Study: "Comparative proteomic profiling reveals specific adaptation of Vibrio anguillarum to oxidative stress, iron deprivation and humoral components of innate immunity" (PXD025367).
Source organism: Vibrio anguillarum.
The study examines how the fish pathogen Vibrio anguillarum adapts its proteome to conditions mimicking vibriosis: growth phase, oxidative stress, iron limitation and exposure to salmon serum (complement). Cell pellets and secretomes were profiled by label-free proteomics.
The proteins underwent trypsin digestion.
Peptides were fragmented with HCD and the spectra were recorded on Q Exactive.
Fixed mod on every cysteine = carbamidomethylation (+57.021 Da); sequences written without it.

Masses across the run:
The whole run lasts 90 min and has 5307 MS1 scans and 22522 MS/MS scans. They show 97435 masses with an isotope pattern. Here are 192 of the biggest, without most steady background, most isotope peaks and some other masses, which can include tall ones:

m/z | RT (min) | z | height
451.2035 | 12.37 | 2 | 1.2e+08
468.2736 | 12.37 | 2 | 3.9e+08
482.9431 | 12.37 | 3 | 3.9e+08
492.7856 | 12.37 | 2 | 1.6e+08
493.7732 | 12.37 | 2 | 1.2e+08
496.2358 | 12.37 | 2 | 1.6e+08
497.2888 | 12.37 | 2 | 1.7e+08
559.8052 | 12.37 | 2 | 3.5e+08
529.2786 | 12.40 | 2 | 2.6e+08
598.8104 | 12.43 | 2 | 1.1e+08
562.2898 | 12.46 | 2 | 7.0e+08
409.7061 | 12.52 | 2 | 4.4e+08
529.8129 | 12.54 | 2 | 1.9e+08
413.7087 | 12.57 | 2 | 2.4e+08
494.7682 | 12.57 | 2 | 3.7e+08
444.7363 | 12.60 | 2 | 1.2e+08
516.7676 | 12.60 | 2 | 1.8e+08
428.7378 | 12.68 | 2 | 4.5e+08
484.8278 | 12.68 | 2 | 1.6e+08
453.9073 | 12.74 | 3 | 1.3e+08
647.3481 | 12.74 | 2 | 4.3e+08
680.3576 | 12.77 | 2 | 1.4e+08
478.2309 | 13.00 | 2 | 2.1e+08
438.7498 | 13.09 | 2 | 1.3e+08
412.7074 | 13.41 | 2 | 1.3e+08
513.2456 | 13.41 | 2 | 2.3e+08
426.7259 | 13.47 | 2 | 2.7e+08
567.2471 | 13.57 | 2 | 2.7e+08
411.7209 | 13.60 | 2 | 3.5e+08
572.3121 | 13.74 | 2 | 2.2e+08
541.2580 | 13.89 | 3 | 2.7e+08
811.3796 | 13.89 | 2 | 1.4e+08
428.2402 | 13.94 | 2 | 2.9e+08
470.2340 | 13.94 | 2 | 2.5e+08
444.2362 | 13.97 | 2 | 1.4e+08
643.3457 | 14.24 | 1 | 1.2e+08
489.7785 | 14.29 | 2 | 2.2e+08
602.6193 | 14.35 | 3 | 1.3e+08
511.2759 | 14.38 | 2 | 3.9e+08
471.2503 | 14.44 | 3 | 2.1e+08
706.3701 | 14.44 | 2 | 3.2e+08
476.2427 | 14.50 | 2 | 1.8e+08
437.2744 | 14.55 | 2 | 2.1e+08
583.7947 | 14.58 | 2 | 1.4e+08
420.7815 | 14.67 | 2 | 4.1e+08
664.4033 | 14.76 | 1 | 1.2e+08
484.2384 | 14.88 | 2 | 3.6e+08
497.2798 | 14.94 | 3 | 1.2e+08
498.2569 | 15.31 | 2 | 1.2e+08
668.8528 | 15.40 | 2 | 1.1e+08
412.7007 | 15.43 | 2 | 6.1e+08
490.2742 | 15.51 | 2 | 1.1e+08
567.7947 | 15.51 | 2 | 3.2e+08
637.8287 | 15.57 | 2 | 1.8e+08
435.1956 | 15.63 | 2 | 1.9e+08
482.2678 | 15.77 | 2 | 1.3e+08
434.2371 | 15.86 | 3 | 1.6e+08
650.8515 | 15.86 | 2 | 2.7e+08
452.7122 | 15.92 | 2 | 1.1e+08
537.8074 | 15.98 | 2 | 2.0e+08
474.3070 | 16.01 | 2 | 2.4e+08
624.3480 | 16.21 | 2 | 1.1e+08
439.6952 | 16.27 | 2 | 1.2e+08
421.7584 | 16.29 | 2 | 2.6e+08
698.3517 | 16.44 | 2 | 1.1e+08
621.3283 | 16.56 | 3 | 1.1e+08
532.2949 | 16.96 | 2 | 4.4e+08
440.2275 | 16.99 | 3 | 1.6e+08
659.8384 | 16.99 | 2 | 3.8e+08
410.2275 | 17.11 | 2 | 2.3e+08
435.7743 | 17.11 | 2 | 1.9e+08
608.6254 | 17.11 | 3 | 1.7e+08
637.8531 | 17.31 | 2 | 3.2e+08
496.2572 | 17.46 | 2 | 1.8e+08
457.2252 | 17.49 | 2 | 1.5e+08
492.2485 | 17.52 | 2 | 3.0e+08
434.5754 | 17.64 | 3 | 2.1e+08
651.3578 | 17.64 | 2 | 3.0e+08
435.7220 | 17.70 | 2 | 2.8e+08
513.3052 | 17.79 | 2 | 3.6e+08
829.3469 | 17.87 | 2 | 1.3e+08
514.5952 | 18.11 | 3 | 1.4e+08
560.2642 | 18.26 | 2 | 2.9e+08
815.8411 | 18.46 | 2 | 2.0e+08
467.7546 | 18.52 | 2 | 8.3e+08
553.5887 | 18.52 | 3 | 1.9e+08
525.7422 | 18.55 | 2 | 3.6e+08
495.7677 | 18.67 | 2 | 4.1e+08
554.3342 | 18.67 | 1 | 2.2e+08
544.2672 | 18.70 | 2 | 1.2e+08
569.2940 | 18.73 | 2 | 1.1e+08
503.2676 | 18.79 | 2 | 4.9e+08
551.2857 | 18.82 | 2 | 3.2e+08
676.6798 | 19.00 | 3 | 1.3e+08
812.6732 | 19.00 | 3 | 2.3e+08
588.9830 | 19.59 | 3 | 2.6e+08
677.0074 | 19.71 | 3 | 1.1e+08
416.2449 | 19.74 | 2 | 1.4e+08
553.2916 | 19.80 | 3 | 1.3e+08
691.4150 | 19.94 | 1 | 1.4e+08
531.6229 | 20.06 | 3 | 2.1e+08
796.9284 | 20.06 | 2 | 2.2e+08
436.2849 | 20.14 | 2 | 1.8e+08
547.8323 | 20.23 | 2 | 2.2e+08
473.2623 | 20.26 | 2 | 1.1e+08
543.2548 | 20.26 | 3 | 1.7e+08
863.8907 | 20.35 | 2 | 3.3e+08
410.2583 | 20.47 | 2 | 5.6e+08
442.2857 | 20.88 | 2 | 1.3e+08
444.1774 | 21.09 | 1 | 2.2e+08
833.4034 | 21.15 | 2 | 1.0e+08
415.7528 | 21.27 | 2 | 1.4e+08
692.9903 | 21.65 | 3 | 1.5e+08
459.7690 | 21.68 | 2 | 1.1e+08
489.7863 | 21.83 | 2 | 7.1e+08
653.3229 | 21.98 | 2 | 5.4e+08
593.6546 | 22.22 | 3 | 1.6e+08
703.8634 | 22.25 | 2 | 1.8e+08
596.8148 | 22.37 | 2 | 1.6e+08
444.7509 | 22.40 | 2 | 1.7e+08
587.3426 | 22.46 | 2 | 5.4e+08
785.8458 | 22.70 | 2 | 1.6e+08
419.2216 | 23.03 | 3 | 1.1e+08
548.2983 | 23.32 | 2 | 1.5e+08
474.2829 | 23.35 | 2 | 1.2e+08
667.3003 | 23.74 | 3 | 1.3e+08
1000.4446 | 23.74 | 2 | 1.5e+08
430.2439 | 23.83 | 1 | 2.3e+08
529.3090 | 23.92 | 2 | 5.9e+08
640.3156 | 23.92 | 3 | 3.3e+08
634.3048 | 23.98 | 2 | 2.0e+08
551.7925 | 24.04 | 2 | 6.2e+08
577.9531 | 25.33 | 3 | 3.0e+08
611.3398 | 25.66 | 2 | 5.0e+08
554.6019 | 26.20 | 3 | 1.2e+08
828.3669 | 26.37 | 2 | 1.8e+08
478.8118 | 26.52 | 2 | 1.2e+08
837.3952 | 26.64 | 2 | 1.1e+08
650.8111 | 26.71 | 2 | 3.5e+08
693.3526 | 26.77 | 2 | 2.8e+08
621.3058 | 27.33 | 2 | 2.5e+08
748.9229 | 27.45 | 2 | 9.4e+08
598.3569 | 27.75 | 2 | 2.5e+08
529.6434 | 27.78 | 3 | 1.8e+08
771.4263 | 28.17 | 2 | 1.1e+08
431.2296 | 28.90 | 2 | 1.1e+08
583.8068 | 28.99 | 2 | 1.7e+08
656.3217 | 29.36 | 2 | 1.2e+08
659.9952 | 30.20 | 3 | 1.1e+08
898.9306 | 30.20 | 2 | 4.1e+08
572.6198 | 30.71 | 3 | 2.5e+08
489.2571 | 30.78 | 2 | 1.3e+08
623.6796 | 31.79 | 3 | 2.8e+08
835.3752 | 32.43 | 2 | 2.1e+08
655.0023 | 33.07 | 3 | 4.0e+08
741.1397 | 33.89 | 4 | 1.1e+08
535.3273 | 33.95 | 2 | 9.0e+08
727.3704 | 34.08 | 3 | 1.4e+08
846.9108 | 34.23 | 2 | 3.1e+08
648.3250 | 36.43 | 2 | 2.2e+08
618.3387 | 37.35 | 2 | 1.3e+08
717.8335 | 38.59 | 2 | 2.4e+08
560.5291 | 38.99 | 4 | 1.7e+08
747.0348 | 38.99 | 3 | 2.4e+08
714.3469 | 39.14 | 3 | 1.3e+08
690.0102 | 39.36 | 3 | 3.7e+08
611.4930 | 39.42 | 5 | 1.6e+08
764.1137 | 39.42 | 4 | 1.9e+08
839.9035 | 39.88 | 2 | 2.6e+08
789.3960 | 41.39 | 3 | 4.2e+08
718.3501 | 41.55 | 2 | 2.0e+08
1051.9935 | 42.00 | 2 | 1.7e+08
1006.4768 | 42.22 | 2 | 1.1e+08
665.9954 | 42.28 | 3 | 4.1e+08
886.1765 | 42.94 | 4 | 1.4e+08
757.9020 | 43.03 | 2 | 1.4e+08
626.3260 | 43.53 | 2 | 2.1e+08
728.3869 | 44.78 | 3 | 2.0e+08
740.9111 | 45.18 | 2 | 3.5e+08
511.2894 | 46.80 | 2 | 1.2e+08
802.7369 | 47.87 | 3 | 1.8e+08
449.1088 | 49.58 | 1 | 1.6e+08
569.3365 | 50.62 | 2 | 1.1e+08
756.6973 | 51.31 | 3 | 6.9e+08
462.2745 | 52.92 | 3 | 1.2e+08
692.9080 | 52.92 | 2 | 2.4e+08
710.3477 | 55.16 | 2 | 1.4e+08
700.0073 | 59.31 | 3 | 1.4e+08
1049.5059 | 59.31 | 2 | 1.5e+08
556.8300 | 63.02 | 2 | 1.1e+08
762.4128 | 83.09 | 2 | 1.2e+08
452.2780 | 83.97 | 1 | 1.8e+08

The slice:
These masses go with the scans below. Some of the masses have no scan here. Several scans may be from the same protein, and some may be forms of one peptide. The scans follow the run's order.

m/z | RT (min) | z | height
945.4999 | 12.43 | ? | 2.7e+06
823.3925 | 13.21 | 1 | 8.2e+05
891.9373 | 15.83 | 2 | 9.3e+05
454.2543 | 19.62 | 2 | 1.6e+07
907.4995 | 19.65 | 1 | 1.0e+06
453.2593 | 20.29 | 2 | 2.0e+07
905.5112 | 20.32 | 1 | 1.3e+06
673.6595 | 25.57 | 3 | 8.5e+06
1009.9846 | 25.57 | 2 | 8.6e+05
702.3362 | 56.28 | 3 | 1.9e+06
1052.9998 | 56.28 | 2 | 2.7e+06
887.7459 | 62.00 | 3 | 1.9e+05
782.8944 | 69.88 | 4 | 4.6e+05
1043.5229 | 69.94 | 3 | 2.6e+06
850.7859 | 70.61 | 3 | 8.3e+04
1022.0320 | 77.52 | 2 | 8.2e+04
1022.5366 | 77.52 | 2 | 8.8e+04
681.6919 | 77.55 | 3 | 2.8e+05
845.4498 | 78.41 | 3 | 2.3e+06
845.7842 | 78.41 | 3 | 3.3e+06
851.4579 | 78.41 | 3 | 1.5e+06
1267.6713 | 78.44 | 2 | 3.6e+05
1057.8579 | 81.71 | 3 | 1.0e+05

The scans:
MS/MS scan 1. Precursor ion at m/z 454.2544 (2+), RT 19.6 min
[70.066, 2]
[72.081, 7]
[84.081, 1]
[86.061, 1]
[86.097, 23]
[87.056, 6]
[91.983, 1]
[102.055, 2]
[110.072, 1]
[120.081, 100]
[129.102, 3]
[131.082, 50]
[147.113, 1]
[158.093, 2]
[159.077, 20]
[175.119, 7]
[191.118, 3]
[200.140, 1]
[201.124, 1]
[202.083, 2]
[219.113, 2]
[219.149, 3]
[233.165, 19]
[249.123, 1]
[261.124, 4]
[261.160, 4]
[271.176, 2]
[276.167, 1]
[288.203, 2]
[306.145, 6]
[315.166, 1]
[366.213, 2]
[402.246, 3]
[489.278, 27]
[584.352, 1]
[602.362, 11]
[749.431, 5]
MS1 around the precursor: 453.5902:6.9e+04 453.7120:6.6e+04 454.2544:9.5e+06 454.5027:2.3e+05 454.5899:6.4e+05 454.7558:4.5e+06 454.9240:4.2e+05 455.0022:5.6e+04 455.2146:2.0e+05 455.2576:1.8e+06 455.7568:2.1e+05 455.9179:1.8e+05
Fragment assignments: y1 +R 175.119 | y2 +I 288.203 | y3 +N 402.246 | y4 +S 489.278 | y5 +L 602.362 | y6 +F 749.431 | b2 +SA 159.077 | b3 +F 306.145 | y1-NH3 158.093 | y2-NH3 271.176 | y5-H2O 584.352 | y6-H2O^2+ 366.213 | a2 131.082 | internal-AF-CO 191.118 | internal-LS 201.124 | internal-SN 202.083 | internal-AF 219.113 | internal-FL-CO 233.165 | internal-FL 261.160 | internal-LSN 315.166 | Imm-L/I 86.097 | Imm-N 87.056 | Imm-F 120.081
Sequence: SAFLSNIR
Posterior probability: 0.99
Not ruled out: nothing close
From: 6-phosphogluconate dehydrogenase, decarboxylating (gnd, A0AAW4ALD8)

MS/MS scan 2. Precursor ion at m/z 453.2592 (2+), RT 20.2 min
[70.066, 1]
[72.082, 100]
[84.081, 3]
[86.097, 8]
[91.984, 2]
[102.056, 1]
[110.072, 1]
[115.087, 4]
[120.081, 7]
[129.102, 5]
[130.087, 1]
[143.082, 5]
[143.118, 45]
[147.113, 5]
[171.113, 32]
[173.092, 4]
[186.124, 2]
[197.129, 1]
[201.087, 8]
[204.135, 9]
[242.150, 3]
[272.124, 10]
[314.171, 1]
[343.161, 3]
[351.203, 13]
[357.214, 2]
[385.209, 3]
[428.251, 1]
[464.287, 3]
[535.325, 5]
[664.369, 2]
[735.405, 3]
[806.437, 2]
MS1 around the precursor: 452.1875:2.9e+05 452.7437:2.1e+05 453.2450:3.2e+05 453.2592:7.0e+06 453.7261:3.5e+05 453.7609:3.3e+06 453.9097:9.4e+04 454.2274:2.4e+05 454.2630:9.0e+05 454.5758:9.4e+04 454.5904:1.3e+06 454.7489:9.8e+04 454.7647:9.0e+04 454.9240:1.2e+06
Fragment assignments: y1 +K 147.113 | y2 +G 204.135 | y3 +F 351.203 | y4 +L 464.287 | y5 +A 535.325 | y6 +E 664.369 | y7 +A 735.405 | y8 +A 806.437 | b2 +VA 171.113 | b3 +A 242.150 | y1-H2O 129.102 | y1-NH3 130.087 | y2-H2O 186.124 | a2 143.118 | internal-AA-CO 115.087 | internal-AA 143.082 | internal-AE-CO 173.092 | internal-AE 201.087 | internal-AAE 272.124 | internal-EAL 314.171 | internal-AAEA 343.161 | internal-AEAL 385.209 | Imm-V 72.082 | Imm-K-NH3 84.081 | Imm-L/I 86.097 | Imm-E 102.056 | Imm-F 120.081
Sequence: VAAEALFGK
Posterior probability: 0.99
Not ruled out: nothing close
From: 6-phosphogluconate dehydrogenase, decarboxylating (gnd, A0AAW4ALD8)

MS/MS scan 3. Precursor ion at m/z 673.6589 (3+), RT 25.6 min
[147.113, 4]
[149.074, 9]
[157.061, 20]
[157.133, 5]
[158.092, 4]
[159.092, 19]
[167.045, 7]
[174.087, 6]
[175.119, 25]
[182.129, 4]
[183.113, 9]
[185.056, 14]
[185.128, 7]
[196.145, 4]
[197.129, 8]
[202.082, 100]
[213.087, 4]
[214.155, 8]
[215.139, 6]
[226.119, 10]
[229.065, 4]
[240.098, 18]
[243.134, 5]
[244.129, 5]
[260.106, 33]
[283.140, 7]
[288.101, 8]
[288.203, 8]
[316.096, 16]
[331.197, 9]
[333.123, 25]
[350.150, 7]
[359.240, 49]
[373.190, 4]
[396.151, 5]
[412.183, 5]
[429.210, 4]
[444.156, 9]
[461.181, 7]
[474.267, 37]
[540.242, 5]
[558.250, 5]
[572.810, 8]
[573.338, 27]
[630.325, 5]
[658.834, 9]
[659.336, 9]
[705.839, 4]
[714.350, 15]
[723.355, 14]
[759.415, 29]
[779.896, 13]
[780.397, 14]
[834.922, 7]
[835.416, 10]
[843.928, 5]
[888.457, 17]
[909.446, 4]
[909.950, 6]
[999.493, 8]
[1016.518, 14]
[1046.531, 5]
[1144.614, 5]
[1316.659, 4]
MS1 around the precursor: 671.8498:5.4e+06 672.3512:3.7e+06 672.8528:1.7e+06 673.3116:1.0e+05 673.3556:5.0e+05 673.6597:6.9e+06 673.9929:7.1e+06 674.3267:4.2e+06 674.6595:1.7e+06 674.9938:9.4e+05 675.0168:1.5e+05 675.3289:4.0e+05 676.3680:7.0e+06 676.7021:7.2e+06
Fragment assignments: y1 +R 175.119 | y2 +L 288.203 | y3 +A 359.240 | y4 +D 474.267 | y5 +V 573.338 | y6 +W 759.415 | y7 +E 888.457 | y8 +Q 1016.518 | y9 +K 1144.614 | y9^2+ 572.810 | y10^2+ +D 630.325 | y11 +G 1316.659 | y11^2+ 658.834 | y12^2+ +E 723.355 | y13^2+ +I 779.896 | y14^2+ +Q 843.928 | y15^2+ +M 909.446 | b2 +SN 202.082 | b3 +M 333.123 | b4 +Q 461.181 | y1-NH3 158.092 | y8-NH3 999.493 | y12-H2O^2+ 714.350 | y14-H2O^2+ 834.922 | y14-NH3^2+ 835.416 | b2-NH3 185.056 | b3-NH3 316.096 | b4-NH3 444.156 | a2 174.087 | internal-AL-CO 157.133 | internal-AL 185.128 | internal-IE-CO 215.139 | internal-IE 243.134 | internal-DK 244.129 | internal-MQ 260.106 | internal-MQI 373.190 | internal-GDKQ 429.210 | Imm-W 159.092 | y11^2+ isotope 659.336 | y13^2+ isotope 780.397 | y15^2+ isotope 909.950
Sequence: SNMQIEGDKQEWVDALR
Posterior probability: 0.99
Not ruled out: nothing close
From: 6-phosphogluconate dehydrogenase, decarboxylating (gnd, A0AAW4ALD8)

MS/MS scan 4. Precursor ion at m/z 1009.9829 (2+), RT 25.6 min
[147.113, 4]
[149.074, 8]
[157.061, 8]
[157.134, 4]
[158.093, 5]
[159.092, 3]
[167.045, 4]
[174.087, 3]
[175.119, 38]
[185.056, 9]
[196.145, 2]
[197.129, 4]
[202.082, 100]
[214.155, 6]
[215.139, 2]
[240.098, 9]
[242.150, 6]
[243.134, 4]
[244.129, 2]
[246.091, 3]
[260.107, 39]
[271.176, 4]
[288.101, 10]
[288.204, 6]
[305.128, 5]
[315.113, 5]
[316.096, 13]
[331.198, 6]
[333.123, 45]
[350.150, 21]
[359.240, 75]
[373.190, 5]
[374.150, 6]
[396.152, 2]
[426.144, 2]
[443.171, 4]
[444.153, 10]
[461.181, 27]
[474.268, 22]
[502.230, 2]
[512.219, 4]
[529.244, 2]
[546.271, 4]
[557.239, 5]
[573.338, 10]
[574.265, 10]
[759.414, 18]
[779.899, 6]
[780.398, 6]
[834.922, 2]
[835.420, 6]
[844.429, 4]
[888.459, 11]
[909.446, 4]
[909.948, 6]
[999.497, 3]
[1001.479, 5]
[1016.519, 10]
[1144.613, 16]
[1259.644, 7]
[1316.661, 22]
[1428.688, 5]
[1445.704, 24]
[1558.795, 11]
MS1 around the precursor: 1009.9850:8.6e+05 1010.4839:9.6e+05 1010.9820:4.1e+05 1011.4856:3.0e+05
The same neutral mass as scan 3, in a different charge state and at about the same time. The peaks in common include that scan's y5, y6, y7, y8, y9, y11, y13^2+ and y15^2+.
Fragment assignments: y1 +R 175.119 | y2 +L 288.204 | y3 +A 359.240 | y4 +D 474.268 | y5 +V 573.338 | y6 +W 759.414 | y7 +E 888.459 | y8 +Q 1016.519 | y9 +K 1144.613 | y10 +D 1259.644 | y11 +G 1316.661 | y12 +E 1445.704 | y13 +I 1558.795 | y13^2+ 779.899 | y15^2+ +MQ 909.446 | b2 +SN 202.082 | b3 +M 333.123 | b4 +Q 461.181 | b5 +I 574.265 | b9^2+ 502.230 | y1-NH3 158.093 | y2-NH3 271.176 | y8-NH3 999.497 | y12-NH3 1428.688 | y14-H2O^2+ 834.922 | y14-NH3^2+ 835.420 | b2-NH3 185.056 | b3-H2O 315.113 | b3-NH3 316.096 | b4-H2O 443.171 | b4-NH3 444.153 | b5-NH3 557.239 | a2 174.087 | a3 305.128 | a5 546.271 | parent-NH3^2+ 1001.479 | internal-QI-CO 214.155 | internal-IE-CO 215.139 | internal-QI 242.150 | internal-IE 243.134 | internal-DK 244.129 | internal-NM 246.091 | internal-MQ 260.107 | internal-MQI 373.190 | internal-NMQ 374.150 | Imm-W 159.092 | y13^2+ isotope 780.398 | y15^2+ isotope 909.948
Sequence: SNMQIEGDKQEWVDALR
Posterior probability: 0.99
Not ruled out: nothing close
From: 6-phosphogluconate dehydrogenase, decarboxylating (gnd, A0AAW4ALD8)

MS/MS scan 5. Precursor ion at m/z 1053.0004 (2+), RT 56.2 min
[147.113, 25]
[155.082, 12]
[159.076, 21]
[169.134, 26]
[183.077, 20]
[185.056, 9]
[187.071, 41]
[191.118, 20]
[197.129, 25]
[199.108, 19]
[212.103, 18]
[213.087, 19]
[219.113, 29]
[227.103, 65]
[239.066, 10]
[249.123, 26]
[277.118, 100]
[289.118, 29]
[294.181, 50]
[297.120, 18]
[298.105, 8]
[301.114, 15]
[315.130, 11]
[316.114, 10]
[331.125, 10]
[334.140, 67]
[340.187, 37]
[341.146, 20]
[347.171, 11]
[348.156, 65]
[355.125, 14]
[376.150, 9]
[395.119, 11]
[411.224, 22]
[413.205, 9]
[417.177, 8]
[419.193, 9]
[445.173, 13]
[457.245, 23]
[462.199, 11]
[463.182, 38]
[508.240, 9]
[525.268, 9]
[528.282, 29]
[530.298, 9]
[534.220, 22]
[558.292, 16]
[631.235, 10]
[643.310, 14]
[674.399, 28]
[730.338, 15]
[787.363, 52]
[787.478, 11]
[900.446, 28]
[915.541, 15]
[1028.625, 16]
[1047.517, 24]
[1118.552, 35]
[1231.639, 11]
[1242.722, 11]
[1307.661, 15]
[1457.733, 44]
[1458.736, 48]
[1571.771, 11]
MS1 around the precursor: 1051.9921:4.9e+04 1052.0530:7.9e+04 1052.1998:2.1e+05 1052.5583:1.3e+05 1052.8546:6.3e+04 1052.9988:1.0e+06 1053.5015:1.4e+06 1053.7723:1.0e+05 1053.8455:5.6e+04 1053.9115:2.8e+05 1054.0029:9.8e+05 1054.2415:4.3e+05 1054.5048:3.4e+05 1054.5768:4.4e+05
Fragment assignments: y1 +K 147.113 | y2 +F 294.181 | y3 +Y 457.245 | y4 +A 528.282 | y5 +D 643.310 | y6 +S 730.338 | y7 +G 787.363 | y8 +L 900.446 | y9 +F 1047.517 | y10 +A 1118.552 | y11 +I 1231.639 | y13 +PE 1457.733 | y14 +N 1571.771 | b2 +DA 187.071 | b3 +F 334.140 | b4 +E 463.182 | b5 +A 534.220 | b4-H2O 445.173 | b6-NH3 631.235 | a2 159.076 | internal-EAN-H2O 297.120 | internal-EAN 315.130 | internal-GSDA 331.125 | internal-PEI 340.187 | internal-NPE 341.146 | internal-AFE 348.156 | internal-PEIA 411.224 | internal-AFEA 419.193 | internal-FEAN 462.199 | internal-PEIAF 558.292 | y13 isotope 1458.736
Sequence: DAFEANPEIAFLGSDAYFK
Posterior probability: 0.99
Not ruled out: nothing close
From: 6-phosphogluconate dehydrogenase, decarboxylating (gnd, A0AAW4ALD8)
Probably co-isolated: IITDVHTEAQAQPVSEVVDVIQLPAFLAR (3+), giving y6 674.399 | y7 787.478 | y8 915.541 | y9 1028.625 | y11 1242.722 | b12 1307.661

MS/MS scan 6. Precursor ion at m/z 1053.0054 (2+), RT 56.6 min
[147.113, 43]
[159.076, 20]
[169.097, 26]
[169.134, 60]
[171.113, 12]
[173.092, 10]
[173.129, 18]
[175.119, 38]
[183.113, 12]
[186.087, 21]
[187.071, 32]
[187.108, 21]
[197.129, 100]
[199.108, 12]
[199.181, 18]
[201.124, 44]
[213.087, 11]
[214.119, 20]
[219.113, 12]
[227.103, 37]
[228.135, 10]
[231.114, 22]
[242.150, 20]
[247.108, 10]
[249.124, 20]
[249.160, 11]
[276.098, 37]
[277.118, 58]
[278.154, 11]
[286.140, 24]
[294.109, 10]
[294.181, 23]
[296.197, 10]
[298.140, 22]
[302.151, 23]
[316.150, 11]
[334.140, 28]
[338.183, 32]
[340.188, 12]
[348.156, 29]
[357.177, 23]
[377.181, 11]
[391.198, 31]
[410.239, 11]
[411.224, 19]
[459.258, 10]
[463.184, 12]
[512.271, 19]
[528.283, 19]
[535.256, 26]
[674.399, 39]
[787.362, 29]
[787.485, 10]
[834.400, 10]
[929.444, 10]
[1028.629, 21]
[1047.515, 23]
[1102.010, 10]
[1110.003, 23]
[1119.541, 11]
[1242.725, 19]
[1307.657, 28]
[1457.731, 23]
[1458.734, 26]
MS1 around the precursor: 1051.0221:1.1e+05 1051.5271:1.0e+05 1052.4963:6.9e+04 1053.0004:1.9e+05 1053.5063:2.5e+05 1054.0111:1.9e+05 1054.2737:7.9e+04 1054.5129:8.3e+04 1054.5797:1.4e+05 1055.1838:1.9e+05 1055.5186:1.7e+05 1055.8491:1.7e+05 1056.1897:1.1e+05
The same precursor as scan 5 and at about the same time. The peaks in common include scan 5's b3, b4, y1, y2, y4, y7, y9 and y13.
Fragment assignments: y1 +K 147.113 | y2 +F 294.181 | y4 +AY 528.283 | y7 +GSD 787.362 | y9 +FL 1047.515 | y13 1457.731 | b2 +DA 187.071 | b3 +F 334.140 | b4 +E 463.184 | a2 159.076 | y13 isotope 1458.734
Sequence: DAFEANPEIAFLGSDAYFK
Posterior probability: 0.90
Not ruled out: nothing close
From: 6-phosphogluconate dehydrogenase, decarboxylating (gnd, A0AAW4ALD8)

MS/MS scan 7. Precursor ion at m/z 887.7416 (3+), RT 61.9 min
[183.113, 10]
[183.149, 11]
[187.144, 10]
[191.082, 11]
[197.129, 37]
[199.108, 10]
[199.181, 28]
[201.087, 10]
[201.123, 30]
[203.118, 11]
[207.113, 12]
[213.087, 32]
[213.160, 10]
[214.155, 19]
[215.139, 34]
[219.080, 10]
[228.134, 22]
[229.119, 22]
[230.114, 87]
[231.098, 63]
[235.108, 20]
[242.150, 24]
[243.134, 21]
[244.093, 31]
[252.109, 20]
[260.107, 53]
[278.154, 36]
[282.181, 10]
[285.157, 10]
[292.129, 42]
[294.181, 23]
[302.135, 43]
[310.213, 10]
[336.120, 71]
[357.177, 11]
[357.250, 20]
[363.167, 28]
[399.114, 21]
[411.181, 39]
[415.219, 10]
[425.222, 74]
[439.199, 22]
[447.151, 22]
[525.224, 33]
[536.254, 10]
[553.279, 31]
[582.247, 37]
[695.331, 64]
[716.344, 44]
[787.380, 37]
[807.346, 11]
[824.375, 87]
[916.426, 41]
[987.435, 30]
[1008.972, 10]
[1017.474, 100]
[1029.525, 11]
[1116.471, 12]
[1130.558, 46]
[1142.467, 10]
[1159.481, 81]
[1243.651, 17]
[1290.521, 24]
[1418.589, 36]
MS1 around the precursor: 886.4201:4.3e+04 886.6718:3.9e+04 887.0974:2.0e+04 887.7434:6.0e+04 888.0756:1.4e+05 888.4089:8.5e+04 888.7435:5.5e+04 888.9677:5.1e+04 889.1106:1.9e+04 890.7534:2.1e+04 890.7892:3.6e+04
Fragment assignments: y2 +MK 278.154 | y3 +F 425.222 | y4 +Q 553.279 | y5 +Y 716.344 | y6 +A 787.380 | y7 +E 916.426 | y8 +T 1017.474 | y9 +I 1130.558 | y10 +L 1243.651 | b3 +(+43.01)-MVH 411.181 | b4 +N 525.224 | b5 +G 582.247 | b6 +I 695.331 | b7 +E 824.375 | b8 +Y 987.435 | b10 +GD 1159.481 | b11 +M 1290.521 | b12 +Q 1418.589 | y4-NH3 536.254 | b7-NH3 807.346 | b10-NH3 1142.467 | internal-IT-CO 187.144 | internal-IT-H2O 197.129 | internal-EA 201.087 | internal-AY-CO 207.113 | internal-TE-H2O 213.087 | internal-QL-CO 214.155 | internal-IT 215.139 | internal-TE 231.098 | internal-AY 235.108 | internal-QL 242.150 | internal-IE 243.134 | internal-HN 252.109 | internal-MQ 260.107 | internal-NGI 285.157 | internal-YQ 292.129 | internal-TEA 302.135 | internal-YGD 336.120 | internal-AYQ 363.167 | internal-ITEA 415.219 | internal-YQF 439.199
Sequence: (+43.01)-MVHNGIEYGDMQLITEAYQFMK
Posterior probability: 0.80
Not ruled out: nothing close
From: 6-phosphogluconate dehydrogenase, decarboxylating (gnd, A0AAW4ALD8), if the peptide is right

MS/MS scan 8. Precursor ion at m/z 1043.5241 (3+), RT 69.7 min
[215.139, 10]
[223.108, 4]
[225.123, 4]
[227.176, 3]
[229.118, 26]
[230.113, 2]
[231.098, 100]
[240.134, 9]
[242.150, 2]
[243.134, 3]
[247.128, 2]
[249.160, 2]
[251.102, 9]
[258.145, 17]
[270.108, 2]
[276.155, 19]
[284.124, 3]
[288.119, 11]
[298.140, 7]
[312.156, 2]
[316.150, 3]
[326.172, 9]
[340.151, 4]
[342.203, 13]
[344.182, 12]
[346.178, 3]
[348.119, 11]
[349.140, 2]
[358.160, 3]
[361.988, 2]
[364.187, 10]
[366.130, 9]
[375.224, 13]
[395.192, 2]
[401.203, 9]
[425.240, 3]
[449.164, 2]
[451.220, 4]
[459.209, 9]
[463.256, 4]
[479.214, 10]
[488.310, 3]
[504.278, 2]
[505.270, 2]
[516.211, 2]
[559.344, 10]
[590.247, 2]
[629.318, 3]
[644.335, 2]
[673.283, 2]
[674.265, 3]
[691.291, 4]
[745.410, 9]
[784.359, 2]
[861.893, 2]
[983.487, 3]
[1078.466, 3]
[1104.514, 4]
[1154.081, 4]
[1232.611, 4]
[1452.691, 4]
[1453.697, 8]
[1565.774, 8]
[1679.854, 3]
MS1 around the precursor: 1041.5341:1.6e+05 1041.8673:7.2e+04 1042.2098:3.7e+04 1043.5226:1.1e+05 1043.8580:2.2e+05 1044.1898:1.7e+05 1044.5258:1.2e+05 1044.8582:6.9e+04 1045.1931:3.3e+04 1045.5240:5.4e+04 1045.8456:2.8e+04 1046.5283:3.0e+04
Fragment assignments: y2 +EK 276.155 | y3 +V 375.224 | y4 +L 488.310 | y5 +A 559.344 | y7 +GE 745.410 | y10 +DED 1104.514 | y11 +K 1232.611 | y13 +GY 1452.691 | y14 +L 1565.774 | y18^2+ 983.487 | y21^2+ +VEI 1154.081 | b2 +TE 231.098 | b3 +L 344.182 | b4 +D 459.209 | y2-H2O 258.145 | b3-H2O 326.172 | b6-H2O 691.291 | internal-IT 215.139 | internal-SY-CO 223.108 | internal-EL-H2O 225.123 | internal-IL 227.176 | internal-LD 229.118 | internal-EL 243.134 | internal-SY 251.102 | internal-TAD-H2O 270.108 | internal-TAD 288.119 | internal-LDS-H2O 298.140 | internal-LDS 316.150 | internal-ELD-H2O 340.151 | internal-LVE 342.203 | internal-SYL-H2O 346.178 | internal-DSY-H2O 348.119 | internal-ELD 358.160 | internal-SYL 364.187 | internal-DSY 366.130 | internal-ITAD 401.203 | internal-SYLV 463.256 | internal-LDSY 479.214 | internal-YLVE 505.270
Sequence: TELDSYLVEITADILGYKDEDGEALVEK
Posterior probability: 0.99
Not ruled out: nothing close
From: 6-phosphogluconate dehydrogenase, decarboxylating (gnd, A0AAW4ALD8)

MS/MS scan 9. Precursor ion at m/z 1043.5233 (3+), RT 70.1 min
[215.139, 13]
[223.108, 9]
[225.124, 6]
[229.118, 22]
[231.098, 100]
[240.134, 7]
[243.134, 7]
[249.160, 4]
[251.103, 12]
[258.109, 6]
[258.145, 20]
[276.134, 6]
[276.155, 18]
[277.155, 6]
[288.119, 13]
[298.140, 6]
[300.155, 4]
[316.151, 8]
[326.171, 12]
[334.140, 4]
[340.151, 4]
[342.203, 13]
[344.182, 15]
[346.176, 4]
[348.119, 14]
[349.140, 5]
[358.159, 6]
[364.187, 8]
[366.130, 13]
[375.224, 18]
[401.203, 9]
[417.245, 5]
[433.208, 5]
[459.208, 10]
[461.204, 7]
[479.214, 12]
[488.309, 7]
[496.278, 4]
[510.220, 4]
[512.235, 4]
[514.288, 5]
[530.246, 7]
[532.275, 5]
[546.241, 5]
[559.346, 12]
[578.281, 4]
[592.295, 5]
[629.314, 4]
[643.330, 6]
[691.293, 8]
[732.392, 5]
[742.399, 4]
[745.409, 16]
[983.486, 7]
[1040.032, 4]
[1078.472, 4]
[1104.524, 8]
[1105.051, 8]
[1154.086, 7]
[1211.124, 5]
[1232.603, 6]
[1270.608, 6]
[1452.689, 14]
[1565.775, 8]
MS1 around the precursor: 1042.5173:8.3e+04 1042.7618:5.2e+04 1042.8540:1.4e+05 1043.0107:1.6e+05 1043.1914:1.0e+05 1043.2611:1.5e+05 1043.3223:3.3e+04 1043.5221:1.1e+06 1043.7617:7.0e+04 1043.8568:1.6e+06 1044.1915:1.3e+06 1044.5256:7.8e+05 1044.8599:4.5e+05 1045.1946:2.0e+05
Same precursor as scan 8 and at about the same time. Shared peaks include scan 8's y4, y5, y7, y11, y13, y14, y18^2+ and y21^2+.
Fragment assignments: y2 +EK 276.155 | y3 +V 375.224 | y4 +L 488.309 | y5 +A 559.346 | y7 +GE 745.409 | y11 1232.603 | y13 +GY 1452.689 | y14 +L 1565.775 | y18^2+ 983.486 | y19^2+ +I 1040.032 | y21^2+ +VE 1154.086 | b2 +TE 231.098 | b3 +L 344.182 | b4 +D 459.208 | b5 +S 546.241 | y2-H2O 258.145 | b3-H2O 326.171 | b6-H2O 691.293 | internal-IT 215.139 | internal-SY-CO 223.108 | internal-EL-H2O 225.124 | internal-LD 229.118 | internal-EL 243.134 | internal-YL-CO 249.160 | internal-SY 251.103 | internal-GEA 258.109 | internal-YL 277.155 | internal-TAD 288.119 | internal-LDS-H2O 298.140 | internal-ADI 300.155 | internal-LDS 316.151 | internal-ELD-H2O 340.151 | internal-LVE 342.203 | internal-SYL-H2O 346.176 | internal-DSY-H2O 348.119 | internal-ELD 358.159 | internal-SYL 364.187 | internal-DSY 366.130 | internal-ITAD 401.203 | internal-LDSY 479.214
Sequence: TELDSYLVEITADILGYKDEDGEALVEK
Posterior probability: 0.99
Not ruled out: nothing close
From: 6-phosphogluconate dehydrogenase, decarboxylating (gnd, A0AAW4ALD8)

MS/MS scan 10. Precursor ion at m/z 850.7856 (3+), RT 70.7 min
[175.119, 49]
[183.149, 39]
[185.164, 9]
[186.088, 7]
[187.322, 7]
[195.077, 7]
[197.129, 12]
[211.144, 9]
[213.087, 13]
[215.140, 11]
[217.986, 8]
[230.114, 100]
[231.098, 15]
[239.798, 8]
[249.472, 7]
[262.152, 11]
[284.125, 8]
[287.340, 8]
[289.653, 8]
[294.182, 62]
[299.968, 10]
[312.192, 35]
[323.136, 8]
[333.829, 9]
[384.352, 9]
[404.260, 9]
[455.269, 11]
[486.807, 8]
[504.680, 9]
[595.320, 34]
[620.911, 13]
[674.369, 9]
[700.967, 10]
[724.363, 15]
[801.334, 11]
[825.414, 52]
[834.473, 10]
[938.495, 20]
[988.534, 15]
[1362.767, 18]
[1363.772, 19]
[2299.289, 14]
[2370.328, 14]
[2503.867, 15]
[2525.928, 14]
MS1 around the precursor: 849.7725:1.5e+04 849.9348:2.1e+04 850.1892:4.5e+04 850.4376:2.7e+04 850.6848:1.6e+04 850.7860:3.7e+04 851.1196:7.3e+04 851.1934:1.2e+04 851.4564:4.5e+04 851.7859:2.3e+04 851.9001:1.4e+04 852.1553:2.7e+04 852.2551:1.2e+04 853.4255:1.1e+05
Fragment assignments: y1 +R 175.119 | y2 +S 262.152 | y5 +SVF 595.320 | y6 +E 724.363 | y7 +T 825.414 | y8 +I 938.495 | y12 1362.767 | y5-NH3^2+ 289.653 | internal-PLT-H2O 294.182 | internal-PLT 312.192 | y12 isotope 1363.772
Sequence: WTGINALDM(+15.99)GIPLTLITESVFSR
Posterior probability: 0.80
Not ruled out: W(+15.99)TGINALDMGIPLTLITESVFSR (0.10)
The peaks do not settle the modification site.
From: 6-phosphogluconate dehydrogenase, decarboxylating (gnd, A0AAW4ALD8)

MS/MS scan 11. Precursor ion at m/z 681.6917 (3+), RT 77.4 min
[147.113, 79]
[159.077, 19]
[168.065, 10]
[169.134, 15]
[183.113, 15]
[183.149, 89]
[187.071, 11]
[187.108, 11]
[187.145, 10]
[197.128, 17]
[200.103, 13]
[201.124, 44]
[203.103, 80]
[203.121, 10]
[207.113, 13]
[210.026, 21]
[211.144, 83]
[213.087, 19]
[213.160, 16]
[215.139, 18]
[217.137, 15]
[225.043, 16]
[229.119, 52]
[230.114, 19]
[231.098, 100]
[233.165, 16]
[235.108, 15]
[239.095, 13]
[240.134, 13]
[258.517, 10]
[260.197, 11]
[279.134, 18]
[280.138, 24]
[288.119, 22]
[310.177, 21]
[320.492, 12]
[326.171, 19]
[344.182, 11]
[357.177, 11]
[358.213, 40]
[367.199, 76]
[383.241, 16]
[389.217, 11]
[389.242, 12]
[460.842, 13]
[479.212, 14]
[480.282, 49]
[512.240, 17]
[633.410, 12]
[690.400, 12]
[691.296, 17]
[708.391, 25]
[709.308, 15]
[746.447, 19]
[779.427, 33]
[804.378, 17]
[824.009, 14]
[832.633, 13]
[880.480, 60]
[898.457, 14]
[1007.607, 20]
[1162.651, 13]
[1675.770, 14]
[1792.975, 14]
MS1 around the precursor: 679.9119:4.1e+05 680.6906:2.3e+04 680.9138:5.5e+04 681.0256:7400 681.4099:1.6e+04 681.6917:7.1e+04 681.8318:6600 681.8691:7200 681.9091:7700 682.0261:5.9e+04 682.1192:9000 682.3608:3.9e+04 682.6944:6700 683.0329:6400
Compared with scan 9, the neutral mass is about 1085.49 Da lighter. The peaks in common include that scan's b2 and b3. Moved by the same mass: scan 9's y11 to 147.113 (y1 here), y13 to 367.199 (y3 here), y14 to 480.282 (y4 here).
Fragment assignments: y1 +K 147.113 | y2 +Y 310.177 | y3 +G 367.199 | y4 +L 480.282 | y6 +DI 708.391 | y7 +A 779.427 | y8 +T 880.480 | b2 +TE 231.098 | b3 +L 344.182 | b6 +DSY 709.308 | b2-H2O 213.087 | b3-H2O 326.171 | b6-H2O 691.296 | b7-H2O 804.378 | a2 203.103 | internal-AD-CO 159.077 | internal-AD 187.071 | internal-IT-CO 187.145 | internal-IT-H2O 197.128 | internal-LD-CO 201.124 | internal-LV 213.160 | internal-IT 215.139 | internal-LD 229.119 | internal-TAD 288.119 | internal-LDSY 479.212
Sequence: TELDSYLVEITADILGYK
Posterior probability: 0.99
Not ruled out: nothing close
From: 6-phosphogluconate dehydrogenase, decarboxylating (gnd, A0AAW4ALD8)

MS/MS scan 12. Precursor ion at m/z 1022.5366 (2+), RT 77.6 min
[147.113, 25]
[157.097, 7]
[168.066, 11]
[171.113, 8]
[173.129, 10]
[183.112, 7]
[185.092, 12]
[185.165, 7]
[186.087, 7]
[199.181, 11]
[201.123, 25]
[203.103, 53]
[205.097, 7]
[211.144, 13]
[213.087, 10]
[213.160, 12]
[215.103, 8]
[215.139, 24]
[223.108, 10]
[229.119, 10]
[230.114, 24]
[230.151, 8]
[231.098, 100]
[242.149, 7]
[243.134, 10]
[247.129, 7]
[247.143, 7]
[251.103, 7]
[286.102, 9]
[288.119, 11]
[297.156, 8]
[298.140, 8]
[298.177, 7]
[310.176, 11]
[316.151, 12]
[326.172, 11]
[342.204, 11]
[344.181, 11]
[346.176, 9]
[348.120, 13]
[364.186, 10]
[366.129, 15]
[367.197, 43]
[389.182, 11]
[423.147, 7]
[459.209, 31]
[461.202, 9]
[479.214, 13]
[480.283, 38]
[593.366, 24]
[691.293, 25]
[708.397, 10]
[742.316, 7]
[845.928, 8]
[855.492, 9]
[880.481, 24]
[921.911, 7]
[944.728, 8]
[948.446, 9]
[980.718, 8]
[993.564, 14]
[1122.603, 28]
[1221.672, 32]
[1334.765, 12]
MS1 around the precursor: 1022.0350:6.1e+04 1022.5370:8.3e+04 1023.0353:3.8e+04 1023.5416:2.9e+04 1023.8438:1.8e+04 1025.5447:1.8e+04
Fragment assignments: y1 +K 147.113 | y2 +Y 310.176 | y3 +G 367.197 | y4 +L 480.283 | y5 +I 593.366 | y6 +D 708.397 | y8 +TA 880.481 | y9 +I 993.564 | y10 +E 1122.603 | y11 +V 1221.672 | y12 +L 1334.765 | b2 +TE 231.098 | b3 +L 344.181 | b4 +D 459.209 | b2-H2O 213.087 | b3-H2O 326.172 | b6-H2O 691.293 | a2 203.103 | internal-LG 171.113 | internal-LV-CO 185.165 | internal-LD-CO 201.123 | internal-LV 213.160 | internal-IT 215.139 | internal-SY-CO 223.108 | internal-LD 229.119 | internal-EL 243.134 | internal-SY 251.103 | internal-TAD 288.119 | internal-LDS-H2O 298.140 | internal-LDS 316.151 | internal-LVE 342.204 | internal-SYL-H2O 346.176 | internal-DSY-H2O 348.120 | internal-SYL 364.186 | internal-DSY 366.129 | internal-LDSY 479.214
Sequence: TELDSYLVEITADILGYK with an M+1 precursor
Posterior probability: 0.99
Not ruled out: nothing close
From: 6-phosphogluconate dehydrogenase, decarboxylating (gnd, A0AAW4ALD8)

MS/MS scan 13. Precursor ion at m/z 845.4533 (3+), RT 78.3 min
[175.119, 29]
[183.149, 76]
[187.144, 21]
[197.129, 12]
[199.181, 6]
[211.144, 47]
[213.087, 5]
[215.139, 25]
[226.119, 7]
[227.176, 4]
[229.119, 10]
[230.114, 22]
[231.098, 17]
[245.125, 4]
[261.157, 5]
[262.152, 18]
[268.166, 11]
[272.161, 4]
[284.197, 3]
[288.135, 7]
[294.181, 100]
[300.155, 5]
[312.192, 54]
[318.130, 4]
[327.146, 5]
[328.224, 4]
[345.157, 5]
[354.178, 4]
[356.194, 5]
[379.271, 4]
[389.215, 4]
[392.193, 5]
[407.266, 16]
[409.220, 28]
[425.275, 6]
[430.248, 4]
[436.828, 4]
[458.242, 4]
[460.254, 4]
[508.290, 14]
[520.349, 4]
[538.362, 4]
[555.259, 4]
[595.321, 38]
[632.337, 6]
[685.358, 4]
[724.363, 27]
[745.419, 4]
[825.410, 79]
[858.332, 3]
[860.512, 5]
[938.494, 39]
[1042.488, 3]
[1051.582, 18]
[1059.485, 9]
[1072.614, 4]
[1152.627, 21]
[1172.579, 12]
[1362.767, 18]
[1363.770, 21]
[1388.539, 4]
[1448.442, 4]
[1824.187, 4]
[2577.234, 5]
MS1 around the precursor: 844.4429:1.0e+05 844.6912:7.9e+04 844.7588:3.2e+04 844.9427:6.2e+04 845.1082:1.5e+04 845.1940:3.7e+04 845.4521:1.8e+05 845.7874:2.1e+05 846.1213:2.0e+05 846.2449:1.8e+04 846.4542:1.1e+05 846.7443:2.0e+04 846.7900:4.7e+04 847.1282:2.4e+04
Fragment assignments: y1 +R 175.119 | y2 +S 262.152 | y3 +F 409.220 | y4 +V 508.290 | y5 +S 595.321 | y6 +E 724.363 | y7 +T 825.410 | y8 +I 938.494 | y9 +L 1051.582 | y10 +T 1152.627 | y12 +PL 1362.767 | b2 +WT 288.135 | b3 +G 345.157 | b4 +I 458.242 | b10 1059.485 | b11 +I 1172.579 | y2-NH3 245.125 | y3-NH3 392.193 | b3-H2O 327.146 | b5-NH3 555.259 | a4 430.248 | internal-IP-CO 183.149 | internal-LT-CO 187.144 | internal-LT-H2O 197.129 | internal-LI-CO 199.181 | internal-IP 211.144 | internal-TE-H2O 213.087 | internal-LT 215.139 | internal-LI 227.176 | internal-LD 229.119 | internal-TE 231.098 | internal-GIP 268.166 | internal-TGI 272.161 | internal-PLT-H2O 294.181 | internal-ALD 300.155 | internal-PLT 312.192 | internal-TES 318.130 | internal-LTL 328.224 | internal-GINA 356.194 | internal-IPLT 425.275 | internal-PLTLI 538.362 | y12 isotope 1363.770
Sequence: WTGINALDMGIPLTLITESVFSR
Posterior probability: 0.99
Not ruled out: nothing close
From: 6-phosphogluconate dehydrogenase, decarboxylating (gnd, A0AAW4ALD8)

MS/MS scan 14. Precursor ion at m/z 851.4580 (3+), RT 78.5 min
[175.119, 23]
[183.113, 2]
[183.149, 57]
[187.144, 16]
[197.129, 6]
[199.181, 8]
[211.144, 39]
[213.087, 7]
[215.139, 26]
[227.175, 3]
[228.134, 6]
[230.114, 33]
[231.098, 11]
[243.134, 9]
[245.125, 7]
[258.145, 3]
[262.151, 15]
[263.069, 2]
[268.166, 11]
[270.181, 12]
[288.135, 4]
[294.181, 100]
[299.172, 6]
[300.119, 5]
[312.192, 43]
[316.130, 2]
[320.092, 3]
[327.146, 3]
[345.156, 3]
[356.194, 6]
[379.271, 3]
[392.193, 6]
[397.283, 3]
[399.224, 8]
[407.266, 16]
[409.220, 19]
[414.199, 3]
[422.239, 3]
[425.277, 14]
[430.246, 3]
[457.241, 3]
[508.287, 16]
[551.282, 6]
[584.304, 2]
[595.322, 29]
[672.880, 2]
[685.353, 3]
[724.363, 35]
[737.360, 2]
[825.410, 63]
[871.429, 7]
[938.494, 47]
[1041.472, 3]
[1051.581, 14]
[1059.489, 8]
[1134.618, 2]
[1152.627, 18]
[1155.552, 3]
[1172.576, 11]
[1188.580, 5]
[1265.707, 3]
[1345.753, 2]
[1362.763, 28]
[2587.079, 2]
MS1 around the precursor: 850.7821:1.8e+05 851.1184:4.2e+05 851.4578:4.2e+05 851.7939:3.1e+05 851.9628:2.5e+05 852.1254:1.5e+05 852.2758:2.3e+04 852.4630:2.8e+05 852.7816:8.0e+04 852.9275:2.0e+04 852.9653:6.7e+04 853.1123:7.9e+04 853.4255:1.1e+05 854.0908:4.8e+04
Fragment assignments: y1 +R 175.119 | y2 +S 262.151 | y3 +F 409.220 | y4 +V 508.287 | y5 +S 595.322 | y6 +E 724.363 | y7 +T 825.410 | y8 +I 938.494 | y9 +L 1051.581 | y10 +T 1152.627 | y11 +L 1265.707 | y12 +P 1362.763 | b2 +WT 288.135 | b3 +G 345.156 | b8 871.429 | b11 +M(+15.99)GI 1188.580 | y2-NH3 245.125 | y3-NH3 392.193 | y10-H2O 1134.618 | y12-H2O^2+ 672.880 | b3-H2O 327.146 | internal-IP-CO 183.149 | internal-LT-CO 187.144 | internal-LT-H2O 197.129 | internal-LI-CO 199.181 | internal-IP 211.144 | internal-TE-H2O 213.087 | internal-LT 215.139 | internal-LI 227.175 | internal-IN 228.134 | internal-TE 231.098 | internal-DM(+15.99) 263.069 | internal-GIP 268.166 | internal-PLT-H2O 294.181 | internal-INA 299.172 | internal-PLT 312.192 | internal-DM(+15.99)G 320.092 | internal-GINA 356.194 | internal-NALD 414.199 | internal-IPLT 425.277
Sequence: WTGINALDM(+15.99)GIPLTLITESVFSR with an M+2 precursor
Posterior probability: 0.90
Not ruled out: nothing close
From: 6-phosphogluconate dehydrogenase, decarboxylating (gnd, A0AAW4ALD8)

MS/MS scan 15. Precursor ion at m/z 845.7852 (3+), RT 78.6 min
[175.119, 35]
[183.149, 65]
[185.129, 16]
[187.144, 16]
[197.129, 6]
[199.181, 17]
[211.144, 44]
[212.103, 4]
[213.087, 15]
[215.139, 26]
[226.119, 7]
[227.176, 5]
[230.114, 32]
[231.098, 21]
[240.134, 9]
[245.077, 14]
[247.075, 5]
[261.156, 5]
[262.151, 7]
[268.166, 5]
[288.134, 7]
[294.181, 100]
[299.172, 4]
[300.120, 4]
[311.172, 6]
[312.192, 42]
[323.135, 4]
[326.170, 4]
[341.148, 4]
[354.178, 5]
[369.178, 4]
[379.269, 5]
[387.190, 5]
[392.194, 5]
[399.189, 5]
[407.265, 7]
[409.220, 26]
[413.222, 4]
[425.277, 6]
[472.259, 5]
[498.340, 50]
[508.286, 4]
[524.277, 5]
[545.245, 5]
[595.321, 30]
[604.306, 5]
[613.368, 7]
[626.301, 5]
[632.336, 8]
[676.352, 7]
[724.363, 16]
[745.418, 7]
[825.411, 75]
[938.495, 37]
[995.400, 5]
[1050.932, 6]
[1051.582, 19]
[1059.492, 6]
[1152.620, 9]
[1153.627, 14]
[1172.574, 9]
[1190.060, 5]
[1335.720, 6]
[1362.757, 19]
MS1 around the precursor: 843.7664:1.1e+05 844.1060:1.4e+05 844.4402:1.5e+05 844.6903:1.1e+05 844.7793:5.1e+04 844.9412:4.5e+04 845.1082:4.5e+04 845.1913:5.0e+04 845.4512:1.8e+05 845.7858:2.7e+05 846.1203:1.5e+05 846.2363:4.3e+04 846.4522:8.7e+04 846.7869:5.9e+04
Fragment assignments: y1 +R 175.119 | y2 +S 262.151 | y3 +F 409.220 | y4 +V 508.286 | y5 +S 595.321 | y6 +E 724.363 | y7 +T 825.411 | y8 +I 938.495 | y9 +L 1051.582 | y10 +T 1152.620 | y12 +PL 1362.757 | b2 +WT 288.134 | b10 1059.492 | b11 +I 1172.574 | y3-NH3 392.194 | internal-GIP 268.166 | internal-PLT-H2O 294.181 | internal-INA 299.172 | internal-PLT 312.192 | internal-IPLT 425.277 | y10 isotope 1153.627
Sequence: WTGINALDMGIPLTLITESVFSR with an M+1 precursor
Posterior probability: 0.99
Not ruled out: nothing close
From: 6-phosphogluconate dehydrogenase, decarboxylating (gnd, A0AAW4ALD8)

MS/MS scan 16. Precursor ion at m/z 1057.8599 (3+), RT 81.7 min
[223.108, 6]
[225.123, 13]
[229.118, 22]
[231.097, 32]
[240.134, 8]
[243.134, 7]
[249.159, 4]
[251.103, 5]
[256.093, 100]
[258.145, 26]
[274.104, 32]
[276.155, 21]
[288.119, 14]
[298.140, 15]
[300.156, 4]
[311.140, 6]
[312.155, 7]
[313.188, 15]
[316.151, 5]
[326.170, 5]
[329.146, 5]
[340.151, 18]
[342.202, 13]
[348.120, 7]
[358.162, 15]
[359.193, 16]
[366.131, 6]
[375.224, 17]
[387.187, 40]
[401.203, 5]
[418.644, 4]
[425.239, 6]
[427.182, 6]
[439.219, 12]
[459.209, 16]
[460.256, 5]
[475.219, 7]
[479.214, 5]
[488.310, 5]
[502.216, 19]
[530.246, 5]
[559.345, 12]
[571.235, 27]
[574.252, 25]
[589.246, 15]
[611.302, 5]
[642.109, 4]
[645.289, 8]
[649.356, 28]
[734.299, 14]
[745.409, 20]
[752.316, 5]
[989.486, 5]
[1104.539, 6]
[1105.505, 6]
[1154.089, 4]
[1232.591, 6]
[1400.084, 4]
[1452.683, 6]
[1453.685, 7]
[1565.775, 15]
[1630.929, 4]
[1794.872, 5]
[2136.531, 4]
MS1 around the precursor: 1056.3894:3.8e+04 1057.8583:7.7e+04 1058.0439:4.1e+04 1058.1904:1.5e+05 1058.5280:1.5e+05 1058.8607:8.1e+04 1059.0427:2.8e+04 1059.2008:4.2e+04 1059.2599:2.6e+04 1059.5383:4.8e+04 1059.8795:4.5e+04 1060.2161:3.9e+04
Compared with scan 8, the neutral mass is about 43.01 Da heavier. Recurring here: scan 8's y3, y4, y5, y7, y11, y13, y14 and y21^2+. Moved by the same mass: scan 8's b2 to 274.104, b3 to 387.187, b4 to 502.216.
Fragment assignments: y2 +EK 276.155 | y3 +V 375.224 | y4 +L 488.310 | y5 +A 559.345 | y7 +GE 745.409 | y9 +ED 989.486 | y11 +KD 1232.591 | y13 +GY 1452.683 | y14 +L 1565.775 | y20^2+ 1104.539 | y21^2+ +V 1154.089 | b2 +(+43.01)-TE 274.104 | b3 +L 387.187 | b4 +D 502.216 | b5 +S 589.246 | b6 +Y 752.316 | y2-H2O 258.145 | b2-H2O 256.093 | b5-H2O 571.235 | b6-H2O 734.299 | a3 359.193 | internal-SY-CO 223.108 | internal-EL-H2O 225.123 | internal-LD 229.118 | internal-EL 243.134 | internal-SY 251.103 | internal-TAD 288.119 | internal-LDS-H2O 298.140 | internal-ADI 300.156 | internal-LDS 316.151 | internal-ELD-H2O 340.151 | internal-LVE 342.202 | internal-DSY-H2O 348.120 | internal-ELD 358.162 | internal-DSY 366.131 | internal-ITAD 401.203 | internal-LDSY 479.214 | y13 isotope 1453.685
Sequence: (+43.01)-TELDSYLVEITADILGYKDEDGEALVEK
Posterior probability: 0.90
Not ruled out: nothing close
From: 6-phosphogluconate dehydrogenase, decarboxylating (gnd, A0AAW4ALD8)

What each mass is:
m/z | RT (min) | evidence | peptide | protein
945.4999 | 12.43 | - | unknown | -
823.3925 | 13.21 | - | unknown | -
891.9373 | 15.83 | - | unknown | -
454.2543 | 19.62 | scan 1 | SAFLSNIR | gnd
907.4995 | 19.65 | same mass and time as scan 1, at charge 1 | SAFLSNIR | gnd
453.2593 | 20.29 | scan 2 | VAAEALFGK | gnd
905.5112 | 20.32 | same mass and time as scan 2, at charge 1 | VAAEALFGK | gnd
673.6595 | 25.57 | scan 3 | SNMQIEGDKQEWVDALR | gnd
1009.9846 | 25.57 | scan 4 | SNMQIEGDKQEWVDALR | gnd
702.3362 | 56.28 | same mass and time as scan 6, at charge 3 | DAFEANPEIAFLGSDAYFK | gnd
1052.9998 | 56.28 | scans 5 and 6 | DAFEANPEIAFLGSDAYFK | gnd
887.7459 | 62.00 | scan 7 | (+43.01)-MVHNGIEYGDMQLITEAYQFMK (uncertain) | gnd, if the peptide is right
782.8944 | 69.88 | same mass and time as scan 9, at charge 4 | TELDSYLVEITADILGYKDEDGEALVEK | gnd
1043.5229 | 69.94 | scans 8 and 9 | TELDSYLVEITADILGYKDEDGEALVEK | gnd
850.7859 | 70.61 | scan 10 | WTGINALDM(+15.99)GIPLTLITESVFSR (site uncertain) | gnd
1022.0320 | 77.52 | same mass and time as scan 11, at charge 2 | TELDSYLVEITADILGYK | gnd
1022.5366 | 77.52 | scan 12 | TELDSYLVEITADILGYK with an M+1 precursor | gnd
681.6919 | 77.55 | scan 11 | TELDSYLVEITADILGYK | gnd
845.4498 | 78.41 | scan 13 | WTGINALDMGIPLTLITESVFSR | gnd
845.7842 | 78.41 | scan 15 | WTGINALDMGIPLTLITESVFSR with an M+1 precursor | gnd
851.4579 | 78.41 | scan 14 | WTGINALDM(+15.99)GIPLTLITESVFSR with an M+2 precursor | gnd
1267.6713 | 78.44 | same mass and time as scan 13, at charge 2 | WTGINALDMGIPLTLITESVFSR | gnd
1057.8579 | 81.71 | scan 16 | (+43.01)-TELDSYLVEITADILGYKDEDGEALVEK | gnd

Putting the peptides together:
- Scans 1, 2, 3, 4, 5, 6, 8, 9, 10, 11, 12, 13, 14, 15 and 16: 7 peptides of 6-phosphogluconate dehydrogenase, decarboxylating (gnd, A0AAW4ALD8). These scans cover residues 225-252, 265-287, 297-322 and 368-394 of its 482 residues. Scan 7 may belong here too.